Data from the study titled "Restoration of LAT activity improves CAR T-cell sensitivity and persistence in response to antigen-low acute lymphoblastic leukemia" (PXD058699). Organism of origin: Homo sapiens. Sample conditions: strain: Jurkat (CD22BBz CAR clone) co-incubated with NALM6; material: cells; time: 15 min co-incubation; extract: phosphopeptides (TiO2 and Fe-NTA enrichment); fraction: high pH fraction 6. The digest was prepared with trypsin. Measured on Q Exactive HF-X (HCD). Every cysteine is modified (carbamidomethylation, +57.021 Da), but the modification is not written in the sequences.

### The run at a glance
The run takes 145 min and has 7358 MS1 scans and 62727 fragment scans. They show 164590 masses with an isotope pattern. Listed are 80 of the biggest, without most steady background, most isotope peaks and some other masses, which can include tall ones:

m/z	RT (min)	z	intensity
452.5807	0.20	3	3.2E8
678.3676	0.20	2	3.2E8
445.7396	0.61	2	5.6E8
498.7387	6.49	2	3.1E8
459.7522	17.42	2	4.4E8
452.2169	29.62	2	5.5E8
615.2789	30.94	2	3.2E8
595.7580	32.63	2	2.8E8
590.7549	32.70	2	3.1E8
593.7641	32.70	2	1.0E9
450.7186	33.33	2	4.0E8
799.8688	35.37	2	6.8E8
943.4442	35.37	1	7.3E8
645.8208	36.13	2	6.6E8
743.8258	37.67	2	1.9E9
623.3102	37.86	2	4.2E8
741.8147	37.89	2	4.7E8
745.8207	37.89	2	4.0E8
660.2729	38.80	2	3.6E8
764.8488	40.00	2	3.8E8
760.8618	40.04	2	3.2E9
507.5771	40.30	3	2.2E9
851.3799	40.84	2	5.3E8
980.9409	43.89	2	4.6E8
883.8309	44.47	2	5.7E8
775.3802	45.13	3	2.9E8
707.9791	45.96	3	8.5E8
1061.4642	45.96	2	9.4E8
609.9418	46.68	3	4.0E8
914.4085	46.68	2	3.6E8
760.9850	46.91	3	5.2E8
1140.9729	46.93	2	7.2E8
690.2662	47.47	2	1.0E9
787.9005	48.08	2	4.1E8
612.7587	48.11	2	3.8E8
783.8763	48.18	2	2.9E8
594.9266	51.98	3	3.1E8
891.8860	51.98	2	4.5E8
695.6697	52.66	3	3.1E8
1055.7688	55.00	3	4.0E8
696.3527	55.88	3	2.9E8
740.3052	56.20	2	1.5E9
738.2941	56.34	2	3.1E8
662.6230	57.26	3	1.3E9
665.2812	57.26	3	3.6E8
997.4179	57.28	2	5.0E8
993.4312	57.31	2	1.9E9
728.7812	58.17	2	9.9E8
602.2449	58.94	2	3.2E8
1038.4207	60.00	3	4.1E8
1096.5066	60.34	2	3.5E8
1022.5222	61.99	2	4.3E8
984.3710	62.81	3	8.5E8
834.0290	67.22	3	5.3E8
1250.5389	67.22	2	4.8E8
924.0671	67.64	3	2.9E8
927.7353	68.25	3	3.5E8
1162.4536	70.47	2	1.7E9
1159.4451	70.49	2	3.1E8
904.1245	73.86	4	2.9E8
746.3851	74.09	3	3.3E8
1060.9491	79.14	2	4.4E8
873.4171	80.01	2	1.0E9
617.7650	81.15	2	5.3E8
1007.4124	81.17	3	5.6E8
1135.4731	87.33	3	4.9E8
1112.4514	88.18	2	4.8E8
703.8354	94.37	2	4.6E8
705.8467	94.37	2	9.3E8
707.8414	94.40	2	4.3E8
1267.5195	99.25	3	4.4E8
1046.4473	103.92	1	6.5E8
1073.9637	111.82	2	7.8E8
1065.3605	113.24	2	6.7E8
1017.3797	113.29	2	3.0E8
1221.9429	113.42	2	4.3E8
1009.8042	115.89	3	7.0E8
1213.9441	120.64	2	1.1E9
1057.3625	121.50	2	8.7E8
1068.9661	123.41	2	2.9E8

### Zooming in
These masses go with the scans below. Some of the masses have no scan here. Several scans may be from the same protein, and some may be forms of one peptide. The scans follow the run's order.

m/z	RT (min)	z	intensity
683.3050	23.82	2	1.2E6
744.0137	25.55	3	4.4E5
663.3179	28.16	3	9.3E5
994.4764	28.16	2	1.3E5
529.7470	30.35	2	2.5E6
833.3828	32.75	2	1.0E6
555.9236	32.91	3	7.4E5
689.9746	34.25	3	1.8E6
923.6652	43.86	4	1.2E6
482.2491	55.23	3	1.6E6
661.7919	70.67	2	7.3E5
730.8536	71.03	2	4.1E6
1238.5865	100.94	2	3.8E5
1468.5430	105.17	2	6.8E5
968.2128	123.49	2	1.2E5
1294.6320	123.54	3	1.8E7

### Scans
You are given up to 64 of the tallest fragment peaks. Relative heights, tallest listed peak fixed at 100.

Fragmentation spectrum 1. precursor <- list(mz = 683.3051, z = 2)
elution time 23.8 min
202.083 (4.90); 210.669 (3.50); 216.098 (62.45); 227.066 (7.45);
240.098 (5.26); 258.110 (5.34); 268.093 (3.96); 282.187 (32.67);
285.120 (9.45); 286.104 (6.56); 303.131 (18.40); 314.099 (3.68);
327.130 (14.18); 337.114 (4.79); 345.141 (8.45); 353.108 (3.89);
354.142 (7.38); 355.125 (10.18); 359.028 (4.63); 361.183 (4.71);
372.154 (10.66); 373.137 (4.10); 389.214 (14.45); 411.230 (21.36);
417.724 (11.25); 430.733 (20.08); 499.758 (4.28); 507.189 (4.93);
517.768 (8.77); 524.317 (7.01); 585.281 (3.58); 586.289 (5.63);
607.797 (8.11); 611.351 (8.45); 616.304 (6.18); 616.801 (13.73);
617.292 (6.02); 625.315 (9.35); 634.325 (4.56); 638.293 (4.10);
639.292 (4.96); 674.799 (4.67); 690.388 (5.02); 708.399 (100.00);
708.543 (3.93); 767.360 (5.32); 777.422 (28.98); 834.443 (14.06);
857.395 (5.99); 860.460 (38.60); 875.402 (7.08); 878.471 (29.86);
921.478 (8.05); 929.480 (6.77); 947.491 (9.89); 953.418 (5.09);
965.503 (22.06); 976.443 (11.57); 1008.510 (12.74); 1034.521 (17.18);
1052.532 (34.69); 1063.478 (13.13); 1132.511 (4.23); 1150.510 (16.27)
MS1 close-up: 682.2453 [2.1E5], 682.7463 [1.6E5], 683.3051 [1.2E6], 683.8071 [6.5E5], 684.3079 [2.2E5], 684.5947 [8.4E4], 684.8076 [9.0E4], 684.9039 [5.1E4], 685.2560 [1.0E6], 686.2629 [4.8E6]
Ion assignments: 282.187 y2 +TR[Label:13C(6)], 411.230 y3 +E, 524.317 y4 +L, 611.351 y5 +S, 708.399 y6 +P, 875.402 y7 +S[Phospho], 976.443 y8 +T, 1063.478 y9 +S, 1150.510 y10 +S, 216.098 b2 +TN, 303.131 b3 +S, 690.388 y6-H2O, 777.422 y7-H3PO4, 389.214 y7-H3PO4++, 878.471 y8-H3PO4, 965.503 y9-H3PO4, 1052.532 y10-H3PO4, 285.120 b3-H2O, 286.104 b3-NH3, 372.154 b4-H2O, 373.137 b4-NH3, 857.395 b9-H3PO4, 202.083 NS internal
What it could be: {"TNSSTS[Phospho]PSLETR[Label:13C(6)]": "99%"}

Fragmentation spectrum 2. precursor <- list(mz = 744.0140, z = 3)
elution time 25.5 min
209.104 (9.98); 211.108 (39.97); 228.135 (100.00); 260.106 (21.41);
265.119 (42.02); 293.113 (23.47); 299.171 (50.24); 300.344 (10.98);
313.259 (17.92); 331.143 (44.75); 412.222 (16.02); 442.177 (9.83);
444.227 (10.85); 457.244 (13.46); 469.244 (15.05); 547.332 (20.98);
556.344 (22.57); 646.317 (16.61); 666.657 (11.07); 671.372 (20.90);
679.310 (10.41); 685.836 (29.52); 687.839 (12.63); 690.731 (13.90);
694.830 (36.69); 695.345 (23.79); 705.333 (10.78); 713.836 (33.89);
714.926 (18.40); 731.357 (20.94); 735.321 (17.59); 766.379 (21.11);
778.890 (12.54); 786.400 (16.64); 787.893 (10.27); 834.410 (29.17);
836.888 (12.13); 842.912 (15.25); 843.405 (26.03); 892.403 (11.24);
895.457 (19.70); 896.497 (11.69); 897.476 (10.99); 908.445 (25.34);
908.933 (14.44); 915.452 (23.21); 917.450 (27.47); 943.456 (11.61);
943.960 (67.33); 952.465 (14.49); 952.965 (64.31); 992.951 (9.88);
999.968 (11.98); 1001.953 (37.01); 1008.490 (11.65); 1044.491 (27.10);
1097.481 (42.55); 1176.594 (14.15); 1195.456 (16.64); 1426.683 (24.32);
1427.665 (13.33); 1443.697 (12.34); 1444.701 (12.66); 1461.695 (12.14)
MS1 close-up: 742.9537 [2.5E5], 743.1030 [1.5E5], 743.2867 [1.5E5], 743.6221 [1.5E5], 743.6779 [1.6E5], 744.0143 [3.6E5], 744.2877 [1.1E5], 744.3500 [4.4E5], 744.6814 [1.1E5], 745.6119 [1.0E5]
Ion assignments: 313.259 y2 +K[Label:2H(4)]R[Label:13C(6)], 556.344 y4 +NE, 671.372 y5 +D, 786.400 y6 +D, 1044.491 y8 +EE, 1176.594 y9 +K[Label:2H(4)], 836.888 y13++, 1001.953 y16++ +AMQ, 228.135 b2 +VQ, 299.171 b3 +A, 687.839 y11-H3PO4++, 787.893 y13-H3PO4++, 892.403 y14-NH3++, 917.450 y15-H3PO4++, 952.965 y16-H3PO4++, 992.951 y16-H2O++, 211.108 b2-NH3, 1461.695 b13-H3PO4, 331.143 QAM internal, 444.227 AMQI internal
What it could be: {"VQAMQISS[Phospho]EK[Label:2H(4)]EEDDNEK[Label:2H(4)]R[Label:13C(6)]": "95%", "VQAMQIS[Phospho]SEK[Label:2H(4)]EEDDNEK[Label:2H(4)]R[Label:13C(6)]": "5%"}
Same sequence; the site is what is uncertain.

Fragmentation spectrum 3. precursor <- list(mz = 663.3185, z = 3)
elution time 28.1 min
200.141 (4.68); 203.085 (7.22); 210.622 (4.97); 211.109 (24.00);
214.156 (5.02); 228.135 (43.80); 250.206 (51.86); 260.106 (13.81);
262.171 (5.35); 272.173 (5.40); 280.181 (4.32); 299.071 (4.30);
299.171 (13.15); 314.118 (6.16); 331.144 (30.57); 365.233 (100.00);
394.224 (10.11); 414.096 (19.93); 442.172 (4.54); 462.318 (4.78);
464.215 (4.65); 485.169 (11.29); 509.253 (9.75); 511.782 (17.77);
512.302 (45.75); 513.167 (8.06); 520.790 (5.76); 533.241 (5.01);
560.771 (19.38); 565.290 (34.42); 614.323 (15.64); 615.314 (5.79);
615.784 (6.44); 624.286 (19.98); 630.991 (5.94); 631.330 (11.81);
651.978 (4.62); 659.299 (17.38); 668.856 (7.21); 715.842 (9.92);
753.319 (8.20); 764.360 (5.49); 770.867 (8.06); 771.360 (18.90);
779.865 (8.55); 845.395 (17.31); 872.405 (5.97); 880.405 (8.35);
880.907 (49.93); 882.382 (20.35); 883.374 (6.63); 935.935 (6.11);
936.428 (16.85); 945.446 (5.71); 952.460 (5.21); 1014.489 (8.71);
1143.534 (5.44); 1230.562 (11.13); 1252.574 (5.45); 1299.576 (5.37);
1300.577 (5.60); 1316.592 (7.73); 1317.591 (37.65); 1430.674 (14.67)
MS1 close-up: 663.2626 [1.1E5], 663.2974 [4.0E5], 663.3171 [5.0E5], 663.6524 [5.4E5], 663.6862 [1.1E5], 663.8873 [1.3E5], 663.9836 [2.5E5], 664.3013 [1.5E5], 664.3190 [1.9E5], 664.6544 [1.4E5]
Compared with scan 2, this peptide measures about 242.09 Da lighter. The peaks in common include that scan's b2 and b3. Shifted by that mass, divided by the ion's charge: scan 2's y13++ to 715.842 (y12++ here), y16++ to 880.907 (y15++ here).
Ion assignments: 280.181 y2 +EK[Label:2H(4)], 394.224 y3 +N, 509.253 y4 +D, 624.286 y5 +D, 753.319 y6 +E, 1014.489 y8 +K[Label:2H(4)]E, 1143.534 y9 +E, 1230.562 y10 +S, 615.784 y10++, 1317.591 y11 +S, 659.299 y11++, 1430.674 y12 +I, 715.842 y12++, 779.865 y13++ +Q, 845.395 y14++ +M, 880.907 y15++ +A, 228.135 b2 +VQ, 299.171 b3 +A, 262.171 y2-H2O, 1299.576 y11-H2O, 1300.577 y11-NH3, 770.867 y13-H2O++, 771.360 y13-NH3++, 872.405 y15-NH3++, 935.935 y16-H2O++, 936.428 y16-NH3++, 211.109 b2-NH3, 200.141 a2, 203.085 AM internal, 260.106 MQ internal, 331.144 QAM internal
What it could be: {"VQAMQISSEK[Label:2H(4)]EEDDNEK[Label:2H(4)]": "99%"}

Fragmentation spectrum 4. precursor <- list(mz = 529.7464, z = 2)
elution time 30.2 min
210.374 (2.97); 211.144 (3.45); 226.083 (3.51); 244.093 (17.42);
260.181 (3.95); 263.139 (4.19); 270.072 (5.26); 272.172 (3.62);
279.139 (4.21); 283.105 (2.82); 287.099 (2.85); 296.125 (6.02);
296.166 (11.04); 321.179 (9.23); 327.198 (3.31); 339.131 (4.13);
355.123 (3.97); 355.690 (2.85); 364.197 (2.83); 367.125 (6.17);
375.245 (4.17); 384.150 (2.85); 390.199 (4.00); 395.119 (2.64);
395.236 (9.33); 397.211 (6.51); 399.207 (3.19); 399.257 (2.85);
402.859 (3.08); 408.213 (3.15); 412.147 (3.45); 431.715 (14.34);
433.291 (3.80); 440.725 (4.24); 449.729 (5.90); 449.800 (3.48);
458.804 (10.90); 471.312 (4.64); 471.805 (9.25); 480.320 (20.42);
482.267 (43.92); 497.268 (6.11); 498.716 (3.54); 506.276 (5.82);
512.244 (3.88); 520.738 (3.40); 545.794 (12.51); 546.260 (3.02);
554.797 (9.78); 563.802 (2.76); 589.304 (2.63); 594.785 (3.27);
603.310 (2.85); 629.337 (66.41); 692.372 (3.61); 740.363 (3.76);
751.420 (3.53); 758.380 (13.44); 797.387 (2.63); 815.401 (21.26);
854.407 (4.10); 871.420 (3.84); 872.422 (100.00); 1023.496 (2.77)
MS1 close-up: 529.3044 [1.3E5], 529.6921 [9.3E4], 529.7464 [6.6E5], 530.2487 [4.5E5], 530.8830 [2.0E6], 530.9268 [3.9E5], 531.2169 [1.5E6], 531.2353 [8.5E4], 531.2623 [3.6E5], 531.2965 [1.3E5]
Ion assignments: -
What it could be: none found

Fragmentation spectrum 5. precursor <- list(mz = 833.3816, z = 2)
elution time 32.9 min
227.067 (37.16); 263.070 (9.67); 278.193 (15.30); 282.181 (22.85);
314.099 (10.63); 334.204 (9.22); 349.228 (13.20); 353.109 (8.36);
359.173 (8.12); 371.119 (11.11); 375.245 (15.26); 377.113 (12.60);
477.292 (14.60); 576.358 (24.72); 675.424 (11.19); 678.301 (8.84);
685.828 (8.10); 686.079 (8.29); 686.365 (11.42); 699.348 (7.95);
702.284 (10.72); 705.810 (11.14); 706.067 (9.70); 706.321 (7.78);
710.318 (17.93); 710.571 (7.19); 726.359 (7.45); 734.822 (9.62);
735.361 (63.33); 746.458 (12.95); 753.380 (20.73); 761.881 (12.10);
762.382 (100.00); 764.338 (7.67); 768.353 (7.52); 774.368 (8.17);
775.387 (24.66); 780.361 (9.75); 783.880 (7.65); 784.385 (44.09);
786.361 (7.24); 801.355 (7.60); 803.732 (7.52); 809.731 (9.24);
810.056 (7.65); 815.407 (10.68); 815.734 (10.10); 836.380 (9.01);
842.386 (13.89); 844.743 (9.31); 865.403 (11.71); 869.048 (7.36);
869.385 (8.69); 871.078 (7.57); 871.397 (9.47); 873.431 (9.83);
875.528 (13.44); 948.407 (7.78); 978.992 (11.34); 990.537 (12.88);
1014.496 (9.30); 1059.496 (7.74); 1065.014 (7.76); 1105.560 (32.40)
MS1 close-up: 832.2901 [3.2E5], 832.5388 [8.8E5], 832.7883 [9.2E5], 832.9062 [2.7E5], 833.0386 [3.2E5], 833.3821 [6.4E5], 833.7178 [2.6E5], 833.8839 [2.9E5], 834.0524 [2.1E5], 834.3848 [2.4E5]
Ion assignments: 278.193 y2 +PR[Label:13C(6)], 349.228 y3 +A, 477.292 y4 +Q, 576.358 y5 +V, 675.424 y6 +V, 746.458 y7 +A, 990.537 y9 +DE, 1105.560 y10 +D, 699.348 y12++ +CK[Label:2H(4)], 784.385 precursor-H3PO4++
What it could be: {"TS[Phospho]CK[Label:2H(4)]DDEAVVQAPR[Label:13C(6)]": "65%", "T[Phospho]SCK[Label:2H(4)]DDEAVVQAPR[Label:13C(6)]": "35%"}
Same sequence; the site is what is uncertain.

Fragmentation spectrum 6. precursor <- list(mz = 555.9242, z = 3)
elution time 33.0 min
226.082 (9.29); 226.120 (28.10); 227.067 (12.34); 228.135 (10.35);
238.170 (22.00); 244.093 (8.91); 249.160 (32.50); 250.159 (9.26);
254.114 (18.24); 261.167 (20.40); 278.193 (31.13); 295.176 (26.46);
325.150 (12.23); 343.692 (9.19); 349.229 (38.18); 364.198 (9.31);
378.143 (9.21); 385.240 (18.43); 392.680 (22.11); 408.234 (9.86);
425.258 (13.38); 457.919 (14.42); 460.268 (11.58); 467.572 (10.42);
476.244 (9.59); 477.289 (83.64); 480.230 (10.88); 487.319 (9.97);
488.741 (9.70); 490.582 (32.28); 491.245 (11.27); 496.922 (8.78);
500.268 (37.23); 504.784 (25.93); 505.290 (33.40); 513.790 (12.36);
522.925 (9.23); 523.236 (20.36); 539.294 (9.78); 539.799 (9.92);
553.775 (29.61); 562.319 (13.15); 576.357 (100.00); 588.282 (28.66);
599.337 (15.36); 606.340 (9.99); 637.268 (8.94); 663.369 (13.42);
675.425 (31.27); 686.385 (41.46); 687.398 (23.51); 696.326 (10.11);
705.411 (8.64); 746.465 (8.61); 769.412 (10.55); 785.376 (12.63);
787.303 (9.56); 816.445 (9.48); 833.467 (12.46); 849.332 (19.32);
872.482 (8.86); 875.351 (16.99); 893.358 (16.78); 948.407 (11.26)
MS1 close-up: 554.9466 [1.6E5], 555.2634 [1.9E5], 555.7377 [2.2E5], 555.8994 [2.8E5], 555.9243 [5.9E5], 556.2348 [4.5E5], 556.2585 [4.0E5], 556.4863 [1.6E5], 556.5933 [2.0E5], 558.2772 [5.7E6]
Ion assignments: 278.193 y2 +PR[Label:13C(6)], 349.229 y3 +A, 477.289 y4 +Q, 576.357 y5 +V, 675.425 y6 +V, 746.465 y7 +A, 261.167 y2-NH3, 893.358 b8-H3PO4
What it could be: {"TS[Phospho]CK[Label:2H(4)]DDEAVVQAPR[Label:13C(6)]": "55%", "T[Phospho]SCK[Label:2H(4)]DDEAVVQAPR[Label:13C(6)]": "35%"}
Same sequence; the site is what is uncertain.

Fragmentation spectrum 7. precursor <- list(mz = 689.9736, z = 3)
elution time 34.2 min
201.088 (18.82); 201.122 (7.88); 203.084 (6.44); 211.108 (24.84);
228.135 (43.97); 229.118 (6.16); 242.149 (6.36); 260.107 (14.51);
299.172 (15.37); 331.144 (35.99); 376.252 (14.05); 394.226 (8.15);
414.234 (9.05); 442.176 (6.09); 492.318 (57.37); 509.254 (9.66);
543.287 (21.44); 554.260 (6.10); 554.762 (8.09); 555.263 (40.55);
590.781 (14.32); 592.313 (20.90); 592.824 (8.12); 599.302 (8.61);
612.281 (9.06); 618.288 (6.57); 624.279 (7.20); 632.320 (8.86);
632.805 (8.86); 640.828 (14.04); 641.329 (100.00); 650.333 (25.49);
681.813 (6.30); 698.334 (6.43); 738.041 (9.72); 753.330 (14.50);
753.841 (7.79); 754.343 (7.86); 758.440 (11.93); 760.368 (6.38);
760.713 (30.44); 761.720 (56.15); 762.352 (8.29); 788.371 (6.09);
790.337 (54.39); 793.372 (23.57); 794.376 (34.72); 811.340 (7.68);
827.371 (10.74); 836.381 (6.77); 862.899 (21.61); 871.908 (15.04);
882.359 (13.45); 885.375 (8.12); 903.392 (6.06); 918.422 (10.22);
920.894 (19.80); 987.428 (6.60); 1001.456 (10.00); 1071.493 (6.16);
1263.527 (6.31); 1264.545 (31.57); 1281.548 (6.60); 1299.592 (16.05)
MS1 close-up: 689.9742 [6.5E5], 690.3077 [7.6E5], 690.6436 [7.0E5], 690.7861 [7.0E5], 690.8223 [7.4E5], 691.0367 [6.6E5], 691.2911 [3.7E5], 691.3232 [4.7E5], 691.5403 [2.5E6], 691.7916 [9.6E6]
Relative to scan 3, this peptide measures about 79.97 Da heavier. Shared peaks include scan 3's b2, b3, y3, y4 and y5. Shifted by that mass, divided by the ion's charge: that scan's y14++ to 885.375, y15++ to 920.894.
Ion assignments: 394.226 y3 +NEK[Label:2H(4)], 509.254 y4 +D, 624.279 y5 +D, 882.359 y7 +EE, 885.375 y14++, 920.894 y15++ +A, 228.135 b2 +VQ, 299.172 b3 +A, 1299.592 y11-H3PO4, 811.340 y13-NH3++, 836.381 y14-H3PO4++, 871.908 y15-H3PO4++, 211.108 b2-NH3
What it could be: {"VQAMQISS[Phospho]EK[Label:2H(4)]EEDDNEK[Label:2H(4)]": "55%", "VQAMQIS[Phospho]SEK[Label:2H(4)]EEDDNEK[Label:2H(4)]": "45%"}
Same sequence; the site is what is uncertain.

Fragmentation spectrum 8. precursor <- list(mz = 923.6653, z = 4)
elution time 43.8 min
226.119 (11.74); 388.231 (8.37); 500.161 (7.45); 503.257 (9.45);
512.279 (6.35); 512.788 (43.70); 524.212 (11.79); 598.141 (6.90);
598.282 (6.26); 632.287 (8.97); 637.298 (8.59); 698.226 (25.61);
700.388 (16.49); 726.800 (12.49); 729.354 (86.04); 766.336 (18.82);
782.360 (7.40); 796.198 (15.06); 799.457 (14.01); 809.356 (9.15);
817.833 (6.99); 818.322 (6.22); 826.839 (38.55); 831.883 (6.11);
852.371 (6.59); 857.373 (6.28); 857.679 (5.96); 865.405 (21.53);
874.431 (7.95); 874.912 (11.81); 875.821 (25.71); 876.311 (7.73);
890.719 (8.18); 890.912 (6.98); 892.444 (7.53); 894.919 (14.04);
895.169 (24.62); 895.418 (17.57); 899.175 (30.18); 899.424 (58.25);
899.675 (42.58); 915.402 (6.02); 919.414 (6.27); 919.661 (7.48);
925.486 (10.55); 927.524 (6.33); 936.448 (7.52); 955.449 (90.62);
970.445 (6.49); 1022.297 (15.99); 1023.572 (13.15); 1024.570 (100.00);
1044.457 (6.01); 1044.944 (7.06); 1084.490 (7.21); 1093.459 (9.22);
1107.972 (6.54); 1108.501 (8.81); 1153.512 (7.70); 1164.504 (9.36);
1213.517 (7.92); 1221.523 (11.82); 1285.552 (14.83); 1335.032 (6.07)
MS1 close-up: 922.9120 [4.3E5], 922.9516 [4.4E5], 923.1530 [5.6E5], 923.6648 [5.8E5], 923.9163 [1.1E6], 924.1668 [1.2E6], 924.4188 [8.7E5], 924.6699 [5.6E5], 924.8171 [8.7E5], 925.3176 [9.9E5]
Ion assignments: 700.388 y5, 799.457 y6 +V, 927.524 y7 +Q, 1024.570 y8 +P, 512.788 y8++, 919.414 y22+++, 524.212 b5, 637.298 b6 +L, 766.336 b7 +E, 865.405 b8 +V, 936.448 b9 +A, 632.287 b12-H3PO4++, 1164.504 b21-H3PO4++, 1221.523 b22-H3PO4++, 1285.552 b23-H3PO4++, 899.175 precursor-H3PO4++++, 899.424 precursor-H3PO4++++ iso1, 899.675 precursor-H3PO4++++ iso2
What it could be: {"AAEHDLEVAS[Phospho]EEEQER[Label:13C(6)]EGSENNQPQVEEER[Label:13C(6)]K[Label:2H(4)]": "60%", "AAEHDLEVASEEEQER[Label:13C(6)]EGS[Phospho]ENNQPQVEEER[Label:13C(6)]K[Label:2H(4)]": "30%"}
Same sequence; the site is what is uncertain.

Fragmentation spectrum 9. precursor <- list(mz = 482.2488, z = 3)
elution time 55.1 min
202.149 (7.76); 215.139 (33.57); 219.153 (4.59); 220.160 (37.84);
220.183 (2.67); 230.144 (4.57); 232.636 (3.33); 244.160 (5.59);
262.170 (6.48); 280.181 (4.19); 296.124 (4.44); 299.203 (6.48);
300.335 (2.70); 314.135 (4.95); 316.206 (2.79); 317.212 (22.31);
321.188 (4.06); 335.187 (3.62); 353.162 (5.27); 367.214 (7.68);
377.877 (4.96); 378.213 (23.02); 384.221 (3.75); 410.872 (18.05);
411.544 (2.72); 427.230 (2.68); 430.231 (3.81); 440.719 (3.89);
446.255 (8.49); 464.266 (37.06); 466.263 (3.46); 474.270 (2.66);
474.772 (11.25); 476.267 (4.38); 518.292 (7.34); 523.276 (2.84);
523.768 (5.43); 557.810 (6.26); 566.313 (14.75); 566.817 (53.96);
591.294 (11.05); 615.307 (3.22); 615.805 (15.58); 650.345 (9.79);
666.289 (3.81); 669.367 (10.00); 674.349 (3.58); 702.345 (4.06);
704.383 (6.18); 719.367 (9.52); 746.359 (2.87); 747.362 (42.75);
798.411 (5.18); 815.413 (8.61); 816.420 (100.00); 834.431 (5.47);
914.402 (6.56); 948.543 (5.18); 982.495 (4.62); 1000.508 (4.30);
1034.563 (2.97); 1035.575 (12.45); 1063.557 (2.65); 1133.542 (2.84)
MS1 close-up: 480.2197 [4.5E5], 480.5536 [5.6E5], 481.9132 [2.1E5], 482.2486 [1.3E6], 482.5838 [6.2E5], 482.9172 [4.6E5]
Ion assignments: 280.181 y2 +EK[Label:2H(4)], 367.214 y3 +S, 464.266 y4 +P, 232.636 y4++, 650.345 y5 +W, 914.402 y7 +PS[Phospho], 523.768 y8++ +K[Label:2H(4)], 1133.542 y9 +S, 615.805 y10++ +P, 410.872 y10+++, 215.139 b2 +TL, 262.170 y2-H2O, 446.255 y4-H2O, 719.367 y6-H3PO4, 816.420 y7-H3PO4, 948.543 y8-H3PO4, 474.772 y8-H3PO4++, 1035.575 y9-H3PO4, 518.292 y9-H3PO4++, 566.817 y10-H3PO4++, 202.149 SK[Label:2H(4)]-H2O internal, 220.160 SK[Label:2H(4)] internal, 296.124 PSE-H2O internal, 299.203 PSK[Label:2H(4)]-H2O internal, 314.135 PSE internal, 317.212 PSK[Label:2H(4)] internal
What it could be: {"TLPSK[Label:2H(4)]PS[Phospho]WPSEK[Label:2H(4)]": "99%"}

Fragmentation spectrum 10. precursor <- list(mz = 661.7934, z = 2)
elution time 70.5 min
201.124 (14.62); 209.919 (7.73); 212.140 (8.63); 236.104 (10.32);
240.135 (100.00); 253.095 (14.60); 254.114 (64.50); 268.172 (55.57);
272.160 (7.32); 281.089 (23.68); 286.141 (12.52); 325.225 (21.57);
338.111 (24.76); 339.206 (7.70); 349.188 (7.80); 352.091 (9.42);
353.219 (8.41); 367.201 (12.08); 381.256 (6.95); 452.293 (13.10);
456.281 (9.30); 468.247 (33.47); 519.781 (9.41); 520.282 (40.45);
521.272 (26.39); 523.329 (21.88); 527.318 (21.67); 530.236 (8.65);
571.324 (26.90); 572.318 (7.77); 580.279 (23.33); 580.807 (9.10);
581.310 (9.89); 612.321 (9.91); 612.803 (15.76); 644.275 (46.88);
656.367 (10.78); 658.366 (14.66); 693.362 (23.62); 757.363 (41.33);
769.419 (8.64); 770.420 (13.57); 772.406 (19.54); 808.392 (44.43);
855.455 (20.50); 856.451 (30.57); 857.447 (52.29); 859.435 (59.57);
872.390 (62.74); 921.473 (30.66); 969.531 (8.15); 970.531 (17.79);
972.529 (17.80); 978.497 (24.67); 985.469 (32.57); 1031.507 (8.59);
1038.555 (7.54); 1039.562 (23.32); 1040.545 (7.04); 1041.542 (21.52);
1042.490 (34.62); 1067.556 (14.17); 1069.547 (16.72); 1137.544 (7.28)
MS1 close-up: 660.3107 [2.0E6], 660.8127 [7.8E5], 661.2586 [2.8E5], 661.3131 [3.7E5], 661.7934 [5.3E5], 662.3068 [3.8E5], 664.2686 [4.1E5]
Ion assignments: 268.172 y2 +SR[Label:13C(6)], 530.236 y4 +M[Oxidation]D, 644.275 y5 +N, 757.363 y6 +I, 872.390 y7 +D, 985.469 y8 +L, 1042.490 y9 +G, 281.089 b2 +S[Phospho]L, 338.111 b3 +G, 580.279 y5-CH4SO, 693.362 y6-CH4SO, 808.392 y7-CH4SO, 921.473 y8-CH4SO, 978.497 y9-CH4SO, 240.135 b3-H3PO4, 353.219 b4-H3PO4, 468.247 b5-H3PO4, 253.095 a2, 612.803 precursor-H3PO4++, 286.141 GLD internal
What it could be: {"S[Phospho]LGLDINM[Oxidation]DSR[Label:13C(6)]": "99%"}

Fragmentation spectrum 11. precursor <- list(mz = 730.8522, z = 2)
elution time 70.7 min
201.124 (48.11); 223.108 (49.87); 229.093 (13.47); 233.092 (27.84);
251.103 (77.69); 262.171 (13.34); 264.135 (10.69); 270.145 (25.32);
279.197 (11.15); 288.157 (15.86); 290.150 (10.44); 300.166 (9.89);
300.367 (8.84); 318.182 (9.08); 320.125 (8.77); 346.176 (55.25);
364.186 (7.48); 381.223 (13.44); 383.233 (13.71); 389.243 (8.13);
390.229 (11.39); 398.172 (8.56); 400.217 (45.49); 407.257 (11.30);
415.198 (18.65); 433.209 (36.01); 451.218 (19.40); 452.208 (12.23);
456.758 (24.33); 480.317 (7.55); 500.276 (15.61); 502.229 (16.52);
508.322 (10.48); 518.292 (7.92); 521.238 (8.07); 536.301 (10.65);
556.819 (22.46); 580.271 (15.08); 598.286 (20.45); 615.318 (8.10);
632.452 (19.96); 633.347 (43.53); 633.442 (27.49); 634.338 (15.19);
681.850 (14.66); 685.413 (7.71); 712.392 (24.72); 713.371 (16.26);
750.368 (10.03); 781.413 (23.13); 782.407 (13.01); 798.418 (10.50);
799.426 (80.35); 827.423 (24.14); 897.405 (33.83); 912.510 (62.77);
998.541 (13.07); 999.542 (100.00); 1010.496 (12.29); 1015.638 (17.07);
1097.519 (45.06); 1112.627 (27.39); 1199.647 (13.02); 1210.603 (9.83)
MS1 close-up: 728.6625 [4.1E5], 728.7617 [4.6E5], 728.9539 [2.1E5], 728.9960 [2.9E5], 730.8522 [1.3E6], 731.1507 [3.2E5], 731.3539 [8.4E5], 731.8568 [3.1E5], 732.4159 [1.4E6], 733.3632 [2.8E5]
Ion assignments: 279.197 y2 +QK[Label:2H(4)], 407.257 y3 +Q, 536.301 y4 +E, 633.347 y5 +P, 897.405 y7 +S[Phospho]P, 1010.496 y8 +L, 1097.519 y9 +S, 1210.603 y10 +I, 251.103 b2 +YS, 364.186 b3 +I, 451.218 b4 +S, 262.171 y2-NH3, 389.243 y3-H2O, 390.229 y3-NH3, 518.292 y4-H2O, 712.392 y6-H2O, 713.371 y6-NH3, 799.426 y7-H3PO4, 400.217 y7-H3PO4++, 912.510 y8-H3PO4, 456.758 y8-H3PO4++, 999.542 y9-H3PO4, 500.276 y9-H3PO4++, 1112.627 y10-H3PO4, 556.819 y10-H3PO4++, 1199.647 y11-H3PO4, 233.092 b2-H2O, 346.176 b3-H2O, 433.209 b4-H2O, 827.423 b8-H3PO4, 223.108 a2, 201.124 SI internal, 270.145 SIS-H2O internal, 288.157 SIS internal, 580.271 PPEQQ internal
What it could be: {"YSISLS[Phospho]PPEQQK[Label:2H(4)]": "99%"}

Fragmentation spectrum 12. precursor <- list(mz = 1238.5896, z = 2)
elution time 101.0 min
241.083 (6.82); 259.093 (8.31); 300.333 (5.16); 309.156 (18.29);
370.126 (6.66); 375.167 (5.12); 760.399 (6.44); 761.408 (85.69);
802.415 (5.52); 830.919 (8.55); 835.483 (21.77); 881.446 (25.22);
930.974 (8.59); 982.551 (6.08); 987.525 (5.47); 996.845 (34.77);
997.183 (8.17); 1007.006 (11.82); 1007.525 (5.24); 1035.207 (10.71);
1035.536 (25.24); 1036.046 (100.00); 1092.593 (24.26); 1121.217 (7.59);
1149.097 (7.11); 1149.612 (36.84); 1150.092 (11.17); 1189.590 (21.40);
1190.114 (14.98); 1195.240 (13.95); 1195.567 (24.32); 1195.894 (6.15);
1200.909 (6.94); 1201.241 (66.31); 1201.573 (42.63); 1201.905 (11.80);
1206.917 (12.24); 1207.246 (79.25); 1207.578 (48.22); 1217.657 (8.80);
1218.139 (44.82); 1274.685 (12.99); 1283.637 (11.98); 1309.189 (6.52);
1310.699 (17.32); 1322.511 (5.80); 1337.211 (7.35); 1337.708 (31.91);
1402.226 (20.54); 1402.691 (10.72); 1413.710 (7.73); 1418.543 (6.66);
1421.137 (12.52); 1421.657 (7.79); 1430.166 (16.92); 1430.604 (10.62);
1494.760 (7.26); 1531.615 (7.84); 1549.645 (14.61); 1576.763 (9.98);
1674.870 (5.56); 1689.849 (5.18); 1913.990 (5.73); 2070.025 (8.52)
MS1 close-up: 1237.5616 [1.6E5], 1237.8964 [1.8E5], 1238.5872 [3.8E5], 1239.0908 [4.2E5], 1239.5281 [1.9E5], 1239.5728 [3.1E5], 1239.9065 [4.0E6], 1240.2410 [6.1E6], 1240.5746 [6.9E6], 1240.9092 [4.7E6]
Ion assignments: 835.483 y8, 982.551 y9 +F, 1413.710 y13, 1576.763 y14 +Y, 1689.849 y15 +I, 1007.006 y18++ +PPE, 2070.025 y19 +G, 1035.536 y19++, 1092.593 y10-H2O, 309.156 b3-H3PO4, 802.415 b8-H3PO4, 1189.590 precursor-H3PO4++
What it could be: {"T[Phospho]PQGPPEIYSDTQFPSLQSTAK[Label:2H(4)]": "75%"}

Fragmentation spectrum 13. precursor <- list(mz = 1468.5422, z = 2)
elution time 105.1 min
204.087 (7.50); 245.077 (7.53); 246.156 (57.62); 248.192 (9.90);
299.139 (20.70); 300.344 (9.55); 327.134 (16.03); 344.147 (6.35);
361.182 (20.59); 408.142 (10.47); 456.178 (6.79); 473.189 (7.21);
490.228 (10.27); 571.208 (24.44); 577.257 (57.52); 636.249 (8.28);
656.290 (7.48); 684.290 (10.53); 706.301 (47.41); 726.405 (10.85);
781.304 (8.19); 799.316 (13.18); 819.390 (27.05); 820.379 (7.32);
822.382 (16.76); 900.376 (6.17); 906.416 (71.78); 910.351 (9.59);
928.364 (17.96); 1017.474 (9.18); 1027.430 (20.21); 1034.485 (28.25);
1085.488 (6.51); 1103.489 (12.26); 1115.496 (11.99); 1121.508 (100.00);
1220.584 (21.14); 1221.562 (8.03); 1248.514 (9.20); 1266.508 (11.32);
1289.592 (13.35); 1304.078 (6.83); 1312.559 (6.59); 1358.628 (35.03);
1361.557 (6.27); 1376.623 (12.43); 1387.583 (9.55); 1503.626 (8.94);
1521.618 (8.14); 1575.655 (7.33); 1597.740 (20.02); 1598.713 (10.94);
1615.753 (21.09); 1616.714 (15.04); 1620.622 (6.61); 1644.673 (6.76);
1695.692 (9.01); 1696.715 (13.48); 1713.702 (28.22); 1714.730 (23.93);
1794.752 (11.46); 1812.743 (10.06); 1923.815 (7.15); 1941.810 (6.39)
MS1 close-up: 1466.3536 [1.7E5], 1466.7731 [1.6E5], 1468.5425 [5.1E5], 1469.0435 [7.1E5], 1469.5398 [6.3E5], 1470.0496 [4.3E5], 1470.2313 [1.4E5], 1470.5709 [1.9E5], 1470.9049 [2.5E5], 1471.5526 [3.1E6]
Ion assignments: 246.156 y2 +AR, 361.182 y3 +D, 490.228 y4 +E, 577.257 y5 +S, 706.301 y6 +E, 819.390 y7 +L, 906.416 y8 +S, 1034.485 y9 +Q, 1121.508 y10 +S, 1220.584 y11 +V, 1387.583 y12 +S[Phospho], 1575.655 y14 +TS, 327.134 b2 +YY, 456.178 b3 +E, 571.208 b4 +D, 684.290 b5 +L, 799.316 b6 +D, 928.364 b7 +E, 1027.430 b8 +V, 1103.489 y10-H2O, 1289.592 y12-H3PO4, 1376.623 y13-H3PO4, 1644.673 y15-H3PO4, 781.304 b6-H2O, 910.351 b7-H2O, 299.139 a2, 656.290 a5, 245.077 ED internal, 344.147 DLD internal, 408.142 YED internal, 473.189 EDLD internal
What it could be: {"YYEDLDEVS[Phospho]S[Phospho]TSS[Phospho]VSQSLESEDAR": "95%"}

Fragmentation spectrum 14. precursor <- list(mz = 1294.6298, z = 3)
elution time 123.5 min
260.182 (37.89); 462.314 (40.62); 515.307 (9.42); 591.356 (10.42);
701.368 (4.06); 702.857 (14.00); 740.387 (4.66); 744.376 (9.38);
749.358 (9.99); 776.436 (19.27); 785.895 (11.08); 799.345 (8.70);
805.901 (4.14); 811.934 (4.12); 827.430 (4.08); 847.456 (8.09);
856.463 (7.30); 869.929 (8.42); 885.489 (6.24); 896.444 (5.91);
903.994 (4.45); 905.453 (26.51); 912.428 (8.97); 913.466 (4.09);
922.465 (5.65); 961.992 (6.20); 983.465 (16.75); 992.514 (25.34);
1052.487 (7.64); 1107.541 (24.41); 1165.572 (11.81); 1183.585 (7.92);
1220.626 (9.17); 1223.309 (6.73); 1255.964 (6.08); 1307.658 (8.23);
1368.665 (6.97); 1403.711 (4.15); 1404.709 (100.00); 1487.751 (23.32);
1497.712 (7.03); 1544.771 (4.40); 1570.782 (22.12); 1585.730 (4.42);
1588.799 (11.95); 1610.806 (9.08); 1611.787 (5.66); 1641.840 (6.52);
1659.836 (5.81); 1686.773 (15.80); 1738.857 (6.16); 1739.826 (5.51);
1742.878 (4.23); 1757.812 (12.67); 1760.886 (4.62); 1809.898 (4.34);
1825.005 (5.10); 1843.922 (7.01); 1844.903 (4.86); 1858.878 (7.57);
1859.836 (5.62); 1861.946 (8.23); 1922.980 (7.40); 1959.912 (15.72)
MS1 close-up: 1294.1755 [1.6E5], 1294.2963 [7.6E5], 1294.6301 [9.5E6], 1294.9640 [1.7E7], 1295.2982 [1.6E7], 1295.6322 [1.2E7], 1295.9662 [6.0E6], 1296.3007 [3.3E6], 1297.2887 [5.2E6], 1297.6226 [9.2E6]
Ion assignments: 462.314 y4, 591.356 y5 +E, 776.436 y7 +GQ, 992.514 y9 +SE, 1107.541 y10 +D, 1220.626 y11 +L, 1307.658 y12 +S, 1404.709 y13 +P, 702.857 y13++, 1585.730 y14 +T[Phospho], 1686.773 y15 +T, 1757.812 y16 +A, 1858.878 y17 +T, 1959.912 y18 +T, 260.182 b2 +R[Label:13C(6)]P, 799.345 b7, 912.428 b8 +L, 983.465 b9 +A, 1183.585 b11 +SL, 1368.665 b13 +GQ, 1497.712 b14 +E, 749.358 b14++, 1610.806 b15 +L, 805.901 b15++, 1738.857 b16 +Q, 869.929 b16++, 1809.898 b17 +A, 905.453 b17++, 1922.980 b18 +I, 961.992 b18++, 1487.751 y14-H3PO4, 744.376 y14-H3PO4++, 1588.799 y15-H3PO4, 1659.836 y16-H3PO4, 1760.886 y17-H3PO4, 1861.946 y18-H3PO4, 515.307 b5-H3PO4, 701.368 b7-H3PO4, 885.489 b9-H3PO4, 1052.487 b10-H2O, 1165.572 b11-H2O, 856.463 b17-H3PO4++, 896.444 b17-H2O++, 1825.005 b18-H3PO4
What it could be: {"R[Label:13C(6)]PSS[Phospho]VGELASLGQELQAITTATT[Phospho]PSLDSEGQEPALR[Label:13C(6)]": "50%", "R[Label:13C(6)]PS[Phospho]SVGELASLGQELQAITTATT[Phospho]PSLDSEGQEPALR[Label:13C(6)]": "45%"}
Same sequence; the site is what is uncertain.

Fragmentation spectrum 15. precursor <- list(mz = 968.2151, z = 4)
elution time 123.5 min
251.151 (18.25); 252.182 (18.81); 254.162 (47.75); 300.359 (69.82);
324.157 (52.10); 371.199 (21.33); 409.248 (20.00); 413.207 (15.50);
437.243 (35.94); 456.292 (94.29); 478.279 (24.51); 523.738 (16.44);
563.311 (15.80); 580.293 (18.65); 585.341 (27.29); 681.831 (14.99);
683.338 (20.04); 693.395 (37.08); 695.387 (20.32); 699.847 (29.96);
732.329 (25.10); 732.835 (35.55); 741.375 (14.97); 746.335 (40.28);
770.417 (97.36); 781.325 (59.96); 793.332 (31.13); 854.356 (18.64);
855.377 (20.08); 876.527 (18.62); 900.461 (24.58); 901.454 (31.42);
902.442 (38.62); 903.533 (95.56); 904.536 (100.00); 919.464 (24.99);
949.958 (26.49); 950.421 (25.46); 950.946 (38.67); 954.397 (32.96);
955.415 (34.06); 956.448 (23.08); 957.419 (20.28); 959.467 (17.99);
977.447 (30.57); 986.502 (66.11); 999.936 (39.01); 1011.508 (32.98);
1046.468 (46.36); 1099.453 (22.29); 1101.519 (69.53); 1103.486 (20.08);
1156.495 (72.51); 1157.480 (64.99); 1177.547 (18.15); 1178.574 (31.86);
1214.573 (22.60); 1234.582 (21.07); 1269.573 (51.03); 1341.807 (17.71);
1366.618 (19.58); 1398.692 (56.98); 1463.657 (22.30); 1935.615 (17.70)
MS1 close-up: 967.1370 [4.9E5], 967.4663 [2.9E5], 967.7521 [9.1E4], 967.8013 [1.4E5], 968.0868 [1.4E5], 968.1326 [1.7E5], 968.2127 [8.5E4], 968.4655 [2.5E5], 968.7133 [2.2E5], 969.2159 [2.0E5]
Ion assignments: 456.292 y4, 585.341 y5 +E, 770.417 y7 +GQ, 986.502 y9 +SE, 1101.519 y10 +D, 1398.692 y13 +PSL, 699.847 y13++, 254.162 b2 +RP, 793.332 b7, 977.447 b9 +LA, 1177.547 b11 +SL, 1234.582 b12 +G, 681.831 b13++ +Q, 746.335 b14++ +E, 902.442 b17++ +LQA, 695.387 y6-H2O, 741.375 y14-H3PO4++, 1046.468 b10-H2O, 523.738 b10-H2O++, 949.958 b18-H2O++, 413.207 PSLD internal
What it could be: {"RPSS[Phospho]VGELASLGQELQAITTATT[Phospho]PSLDSEGQEPALR": "30%", "RPS[Phospho]SVGELASLGQELQAITTATT[Phospho]PSLDSEGQEPALR": "25%", "RPSS[Phospho]VGELASLGQELQAITT[Phospho]ATTPSLDSEGQEPALR": "5%", "RPS[Phospho]SVGELASLGQELQAITT[Phospho]ATTPSLDSEGQEPALR": "5%"}
Same sequence; the site is what is uncertain.

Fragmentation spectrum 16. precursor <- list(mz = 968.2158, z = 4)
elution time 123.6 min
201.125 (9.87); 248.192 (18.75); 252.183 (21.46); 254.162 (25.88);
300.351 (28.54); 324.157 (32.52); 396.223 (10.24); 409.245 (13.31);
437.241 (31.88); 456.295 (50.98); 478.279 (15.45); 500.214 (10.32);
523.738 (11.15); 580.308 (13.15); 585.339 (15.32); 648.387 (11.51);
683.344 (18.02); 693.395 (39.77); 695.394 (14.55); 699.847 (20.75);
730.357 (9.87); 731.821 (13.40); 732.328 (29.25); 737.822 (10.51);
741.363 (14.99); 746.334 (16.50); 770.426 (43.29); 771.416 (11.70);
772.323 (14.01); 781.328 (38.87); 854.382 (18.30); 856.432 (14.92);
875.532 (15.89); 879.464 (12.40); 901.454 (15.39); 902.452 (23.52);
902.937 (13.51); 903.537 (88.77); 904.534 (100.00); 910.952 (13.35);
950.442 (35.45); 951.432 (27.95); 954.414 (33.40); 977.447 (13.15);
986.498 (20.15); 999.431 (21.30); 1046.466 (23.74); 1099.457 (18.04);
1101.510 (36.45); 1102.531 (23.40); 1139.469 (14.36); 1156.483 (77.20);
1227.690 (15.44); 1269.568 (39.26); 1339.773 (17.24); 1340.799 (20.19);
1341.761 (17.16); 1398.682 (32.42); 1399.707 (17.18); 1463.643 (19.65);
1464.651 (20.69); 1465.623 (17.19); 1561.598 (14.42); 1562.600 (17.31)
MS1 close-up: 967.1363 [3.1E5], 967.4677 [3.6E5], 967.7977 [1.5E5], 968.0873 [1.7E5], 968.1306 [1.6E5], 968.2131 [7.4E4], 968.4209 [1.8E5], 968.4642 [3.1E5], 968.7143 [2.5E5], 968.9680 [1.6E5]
Ion assignments: 456.295 y4, 585.339 y5 +E, 770.426 y7 +GQ, 986.498 y9 +SE, 1101.510 y10 +D, 1398.682 y13 +PSL, 699.847 y13++, 254.162 b2 +RP, 977.447 b9, 695.394 y6-H2O, 741.363 y14-H2O++, 879.464 b9-H3PO4, 1046.466 b10-H3PO4, 523.738 b10-H3PO4++
What it could be: {"RPS[Phospho]SVGELAS[Phospho]LGQELQAITTATTPSLDSEGQEPALR": "35%", "RPSS[Phospho]VGELAS[Phospho]LGQELQAITTATTPSLDSEGQEPALR": "35%", "RPS[Phospho]SVGELASLGQELQAITTATT[Phospho]PSLDSEGQEPALR": "5%", "RPSS[Phospho]VGELASLGQELQAITTATT[Phospho]PSLDSEGQEPALR": "5%"}
Same sequence; the site is what is uncertain.

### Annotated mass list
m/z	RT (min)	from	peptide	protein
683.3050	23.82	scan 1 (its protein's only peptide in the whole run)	TNSSTS[Phospho]PSLETR[Label:13C(6)]	APC2 (rests on one peptide)
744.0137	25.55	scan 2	VQAMQISS[Phospho]EK[Label:2H(4)]EEDDNEK[Label:2H(4)]R[Label:13C(6)] (site uncertain)	CDV3
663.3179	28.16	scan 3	VQAMQISSEK[Label:2H(4)]EEDDNEK[Label:2H(4)]	CDV3
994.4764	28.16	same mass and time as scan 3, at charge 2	VQAMQISSEK[Label:2H(4)]EEDDNEK[Label:2H(4)]	CDV3
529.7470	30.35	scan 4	unlabelled	-
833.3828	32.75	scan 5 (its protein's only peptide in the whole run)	TS[Phospho]CK[Label:2H(4)]DDEAVVQAPR[Label:13C(6)] (site uncertain)	NUP214 (rests on one peptide)
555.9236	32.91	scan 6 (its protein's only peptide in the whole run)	TS[Phospho]CK[Label:2H(4)]DDEAVVQAPR[Label:13C(6)] (site uncertain)	NUP214 (rests on one peptide)
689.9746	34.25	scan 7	VQAMQISS[Phospho]EK[Label:2H(4)]EEDDNEK[Label:2H(4)] (site uncertain)	CDV3
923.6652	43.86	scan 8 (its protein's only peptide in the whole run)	AAEHDLEVAS[Phospho]EEEQER[Label:13C(6)]EGSENNQPQVEEER[Label:13C(6)]K[Label:2H(4)] (site uncertain)	ANKRD26 (rests on one peptide)
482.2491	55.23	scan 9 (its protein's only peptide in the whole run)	TLPSK[Label:2H(4)]PS[Phospho]WPSEK[Label:2H(4)]	BLNK (rests on one peptide)
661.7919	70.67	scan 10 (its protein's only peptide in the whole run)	S[Phospho]LGLDINM[Oxidation]DSR[Label:13C(6)]	CENPN (rests on one peptide)
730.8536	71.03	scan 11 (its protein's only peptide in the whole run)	YSISLS[Phospho]PPEQQK[Label:2H(4)]	ACAP2 (rests on one peptide)
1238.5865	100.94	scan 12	T[Phospho]PQGPPEIYSDTQFPSLQSTAK[Label:2H(4)] (uncertain)	CDV3, if the peptide is right
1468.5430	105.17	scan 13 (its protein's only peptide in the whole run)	YYEDLDEVS[Phospho]S[Phospho]TSS[Phospho]VSQSLESEDAR	NUP214 (rests on one peptide)
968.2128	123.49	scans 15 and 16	RPS[Phospho]SVGELAS[Phospho]LGQELQAITTATTPSLDSEGQEPALR (site uncertain)	WDR62
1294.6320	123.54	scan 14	R[Label:13C(6)]PSS[Phospho]VGELASLGQELQAITTATT[Phospho]PSLDSEGQEPALR[Label:13C(6)] (site uncertain)	WDR62

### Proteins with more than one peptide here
- Scans 2, 3 and 7: 2 peptides of Protein CDV3 homolog (CDV3, Q9UKY7). These scans cover residues 100-117 of its 258 residues. Scan 12 may belong here too.
- Scans 5, 6 and 13: 2 peptides of Nuclear pore complex protein Nup214 (NUP214, P35658). These scans cover residues 977-1014 of its 2090 residues.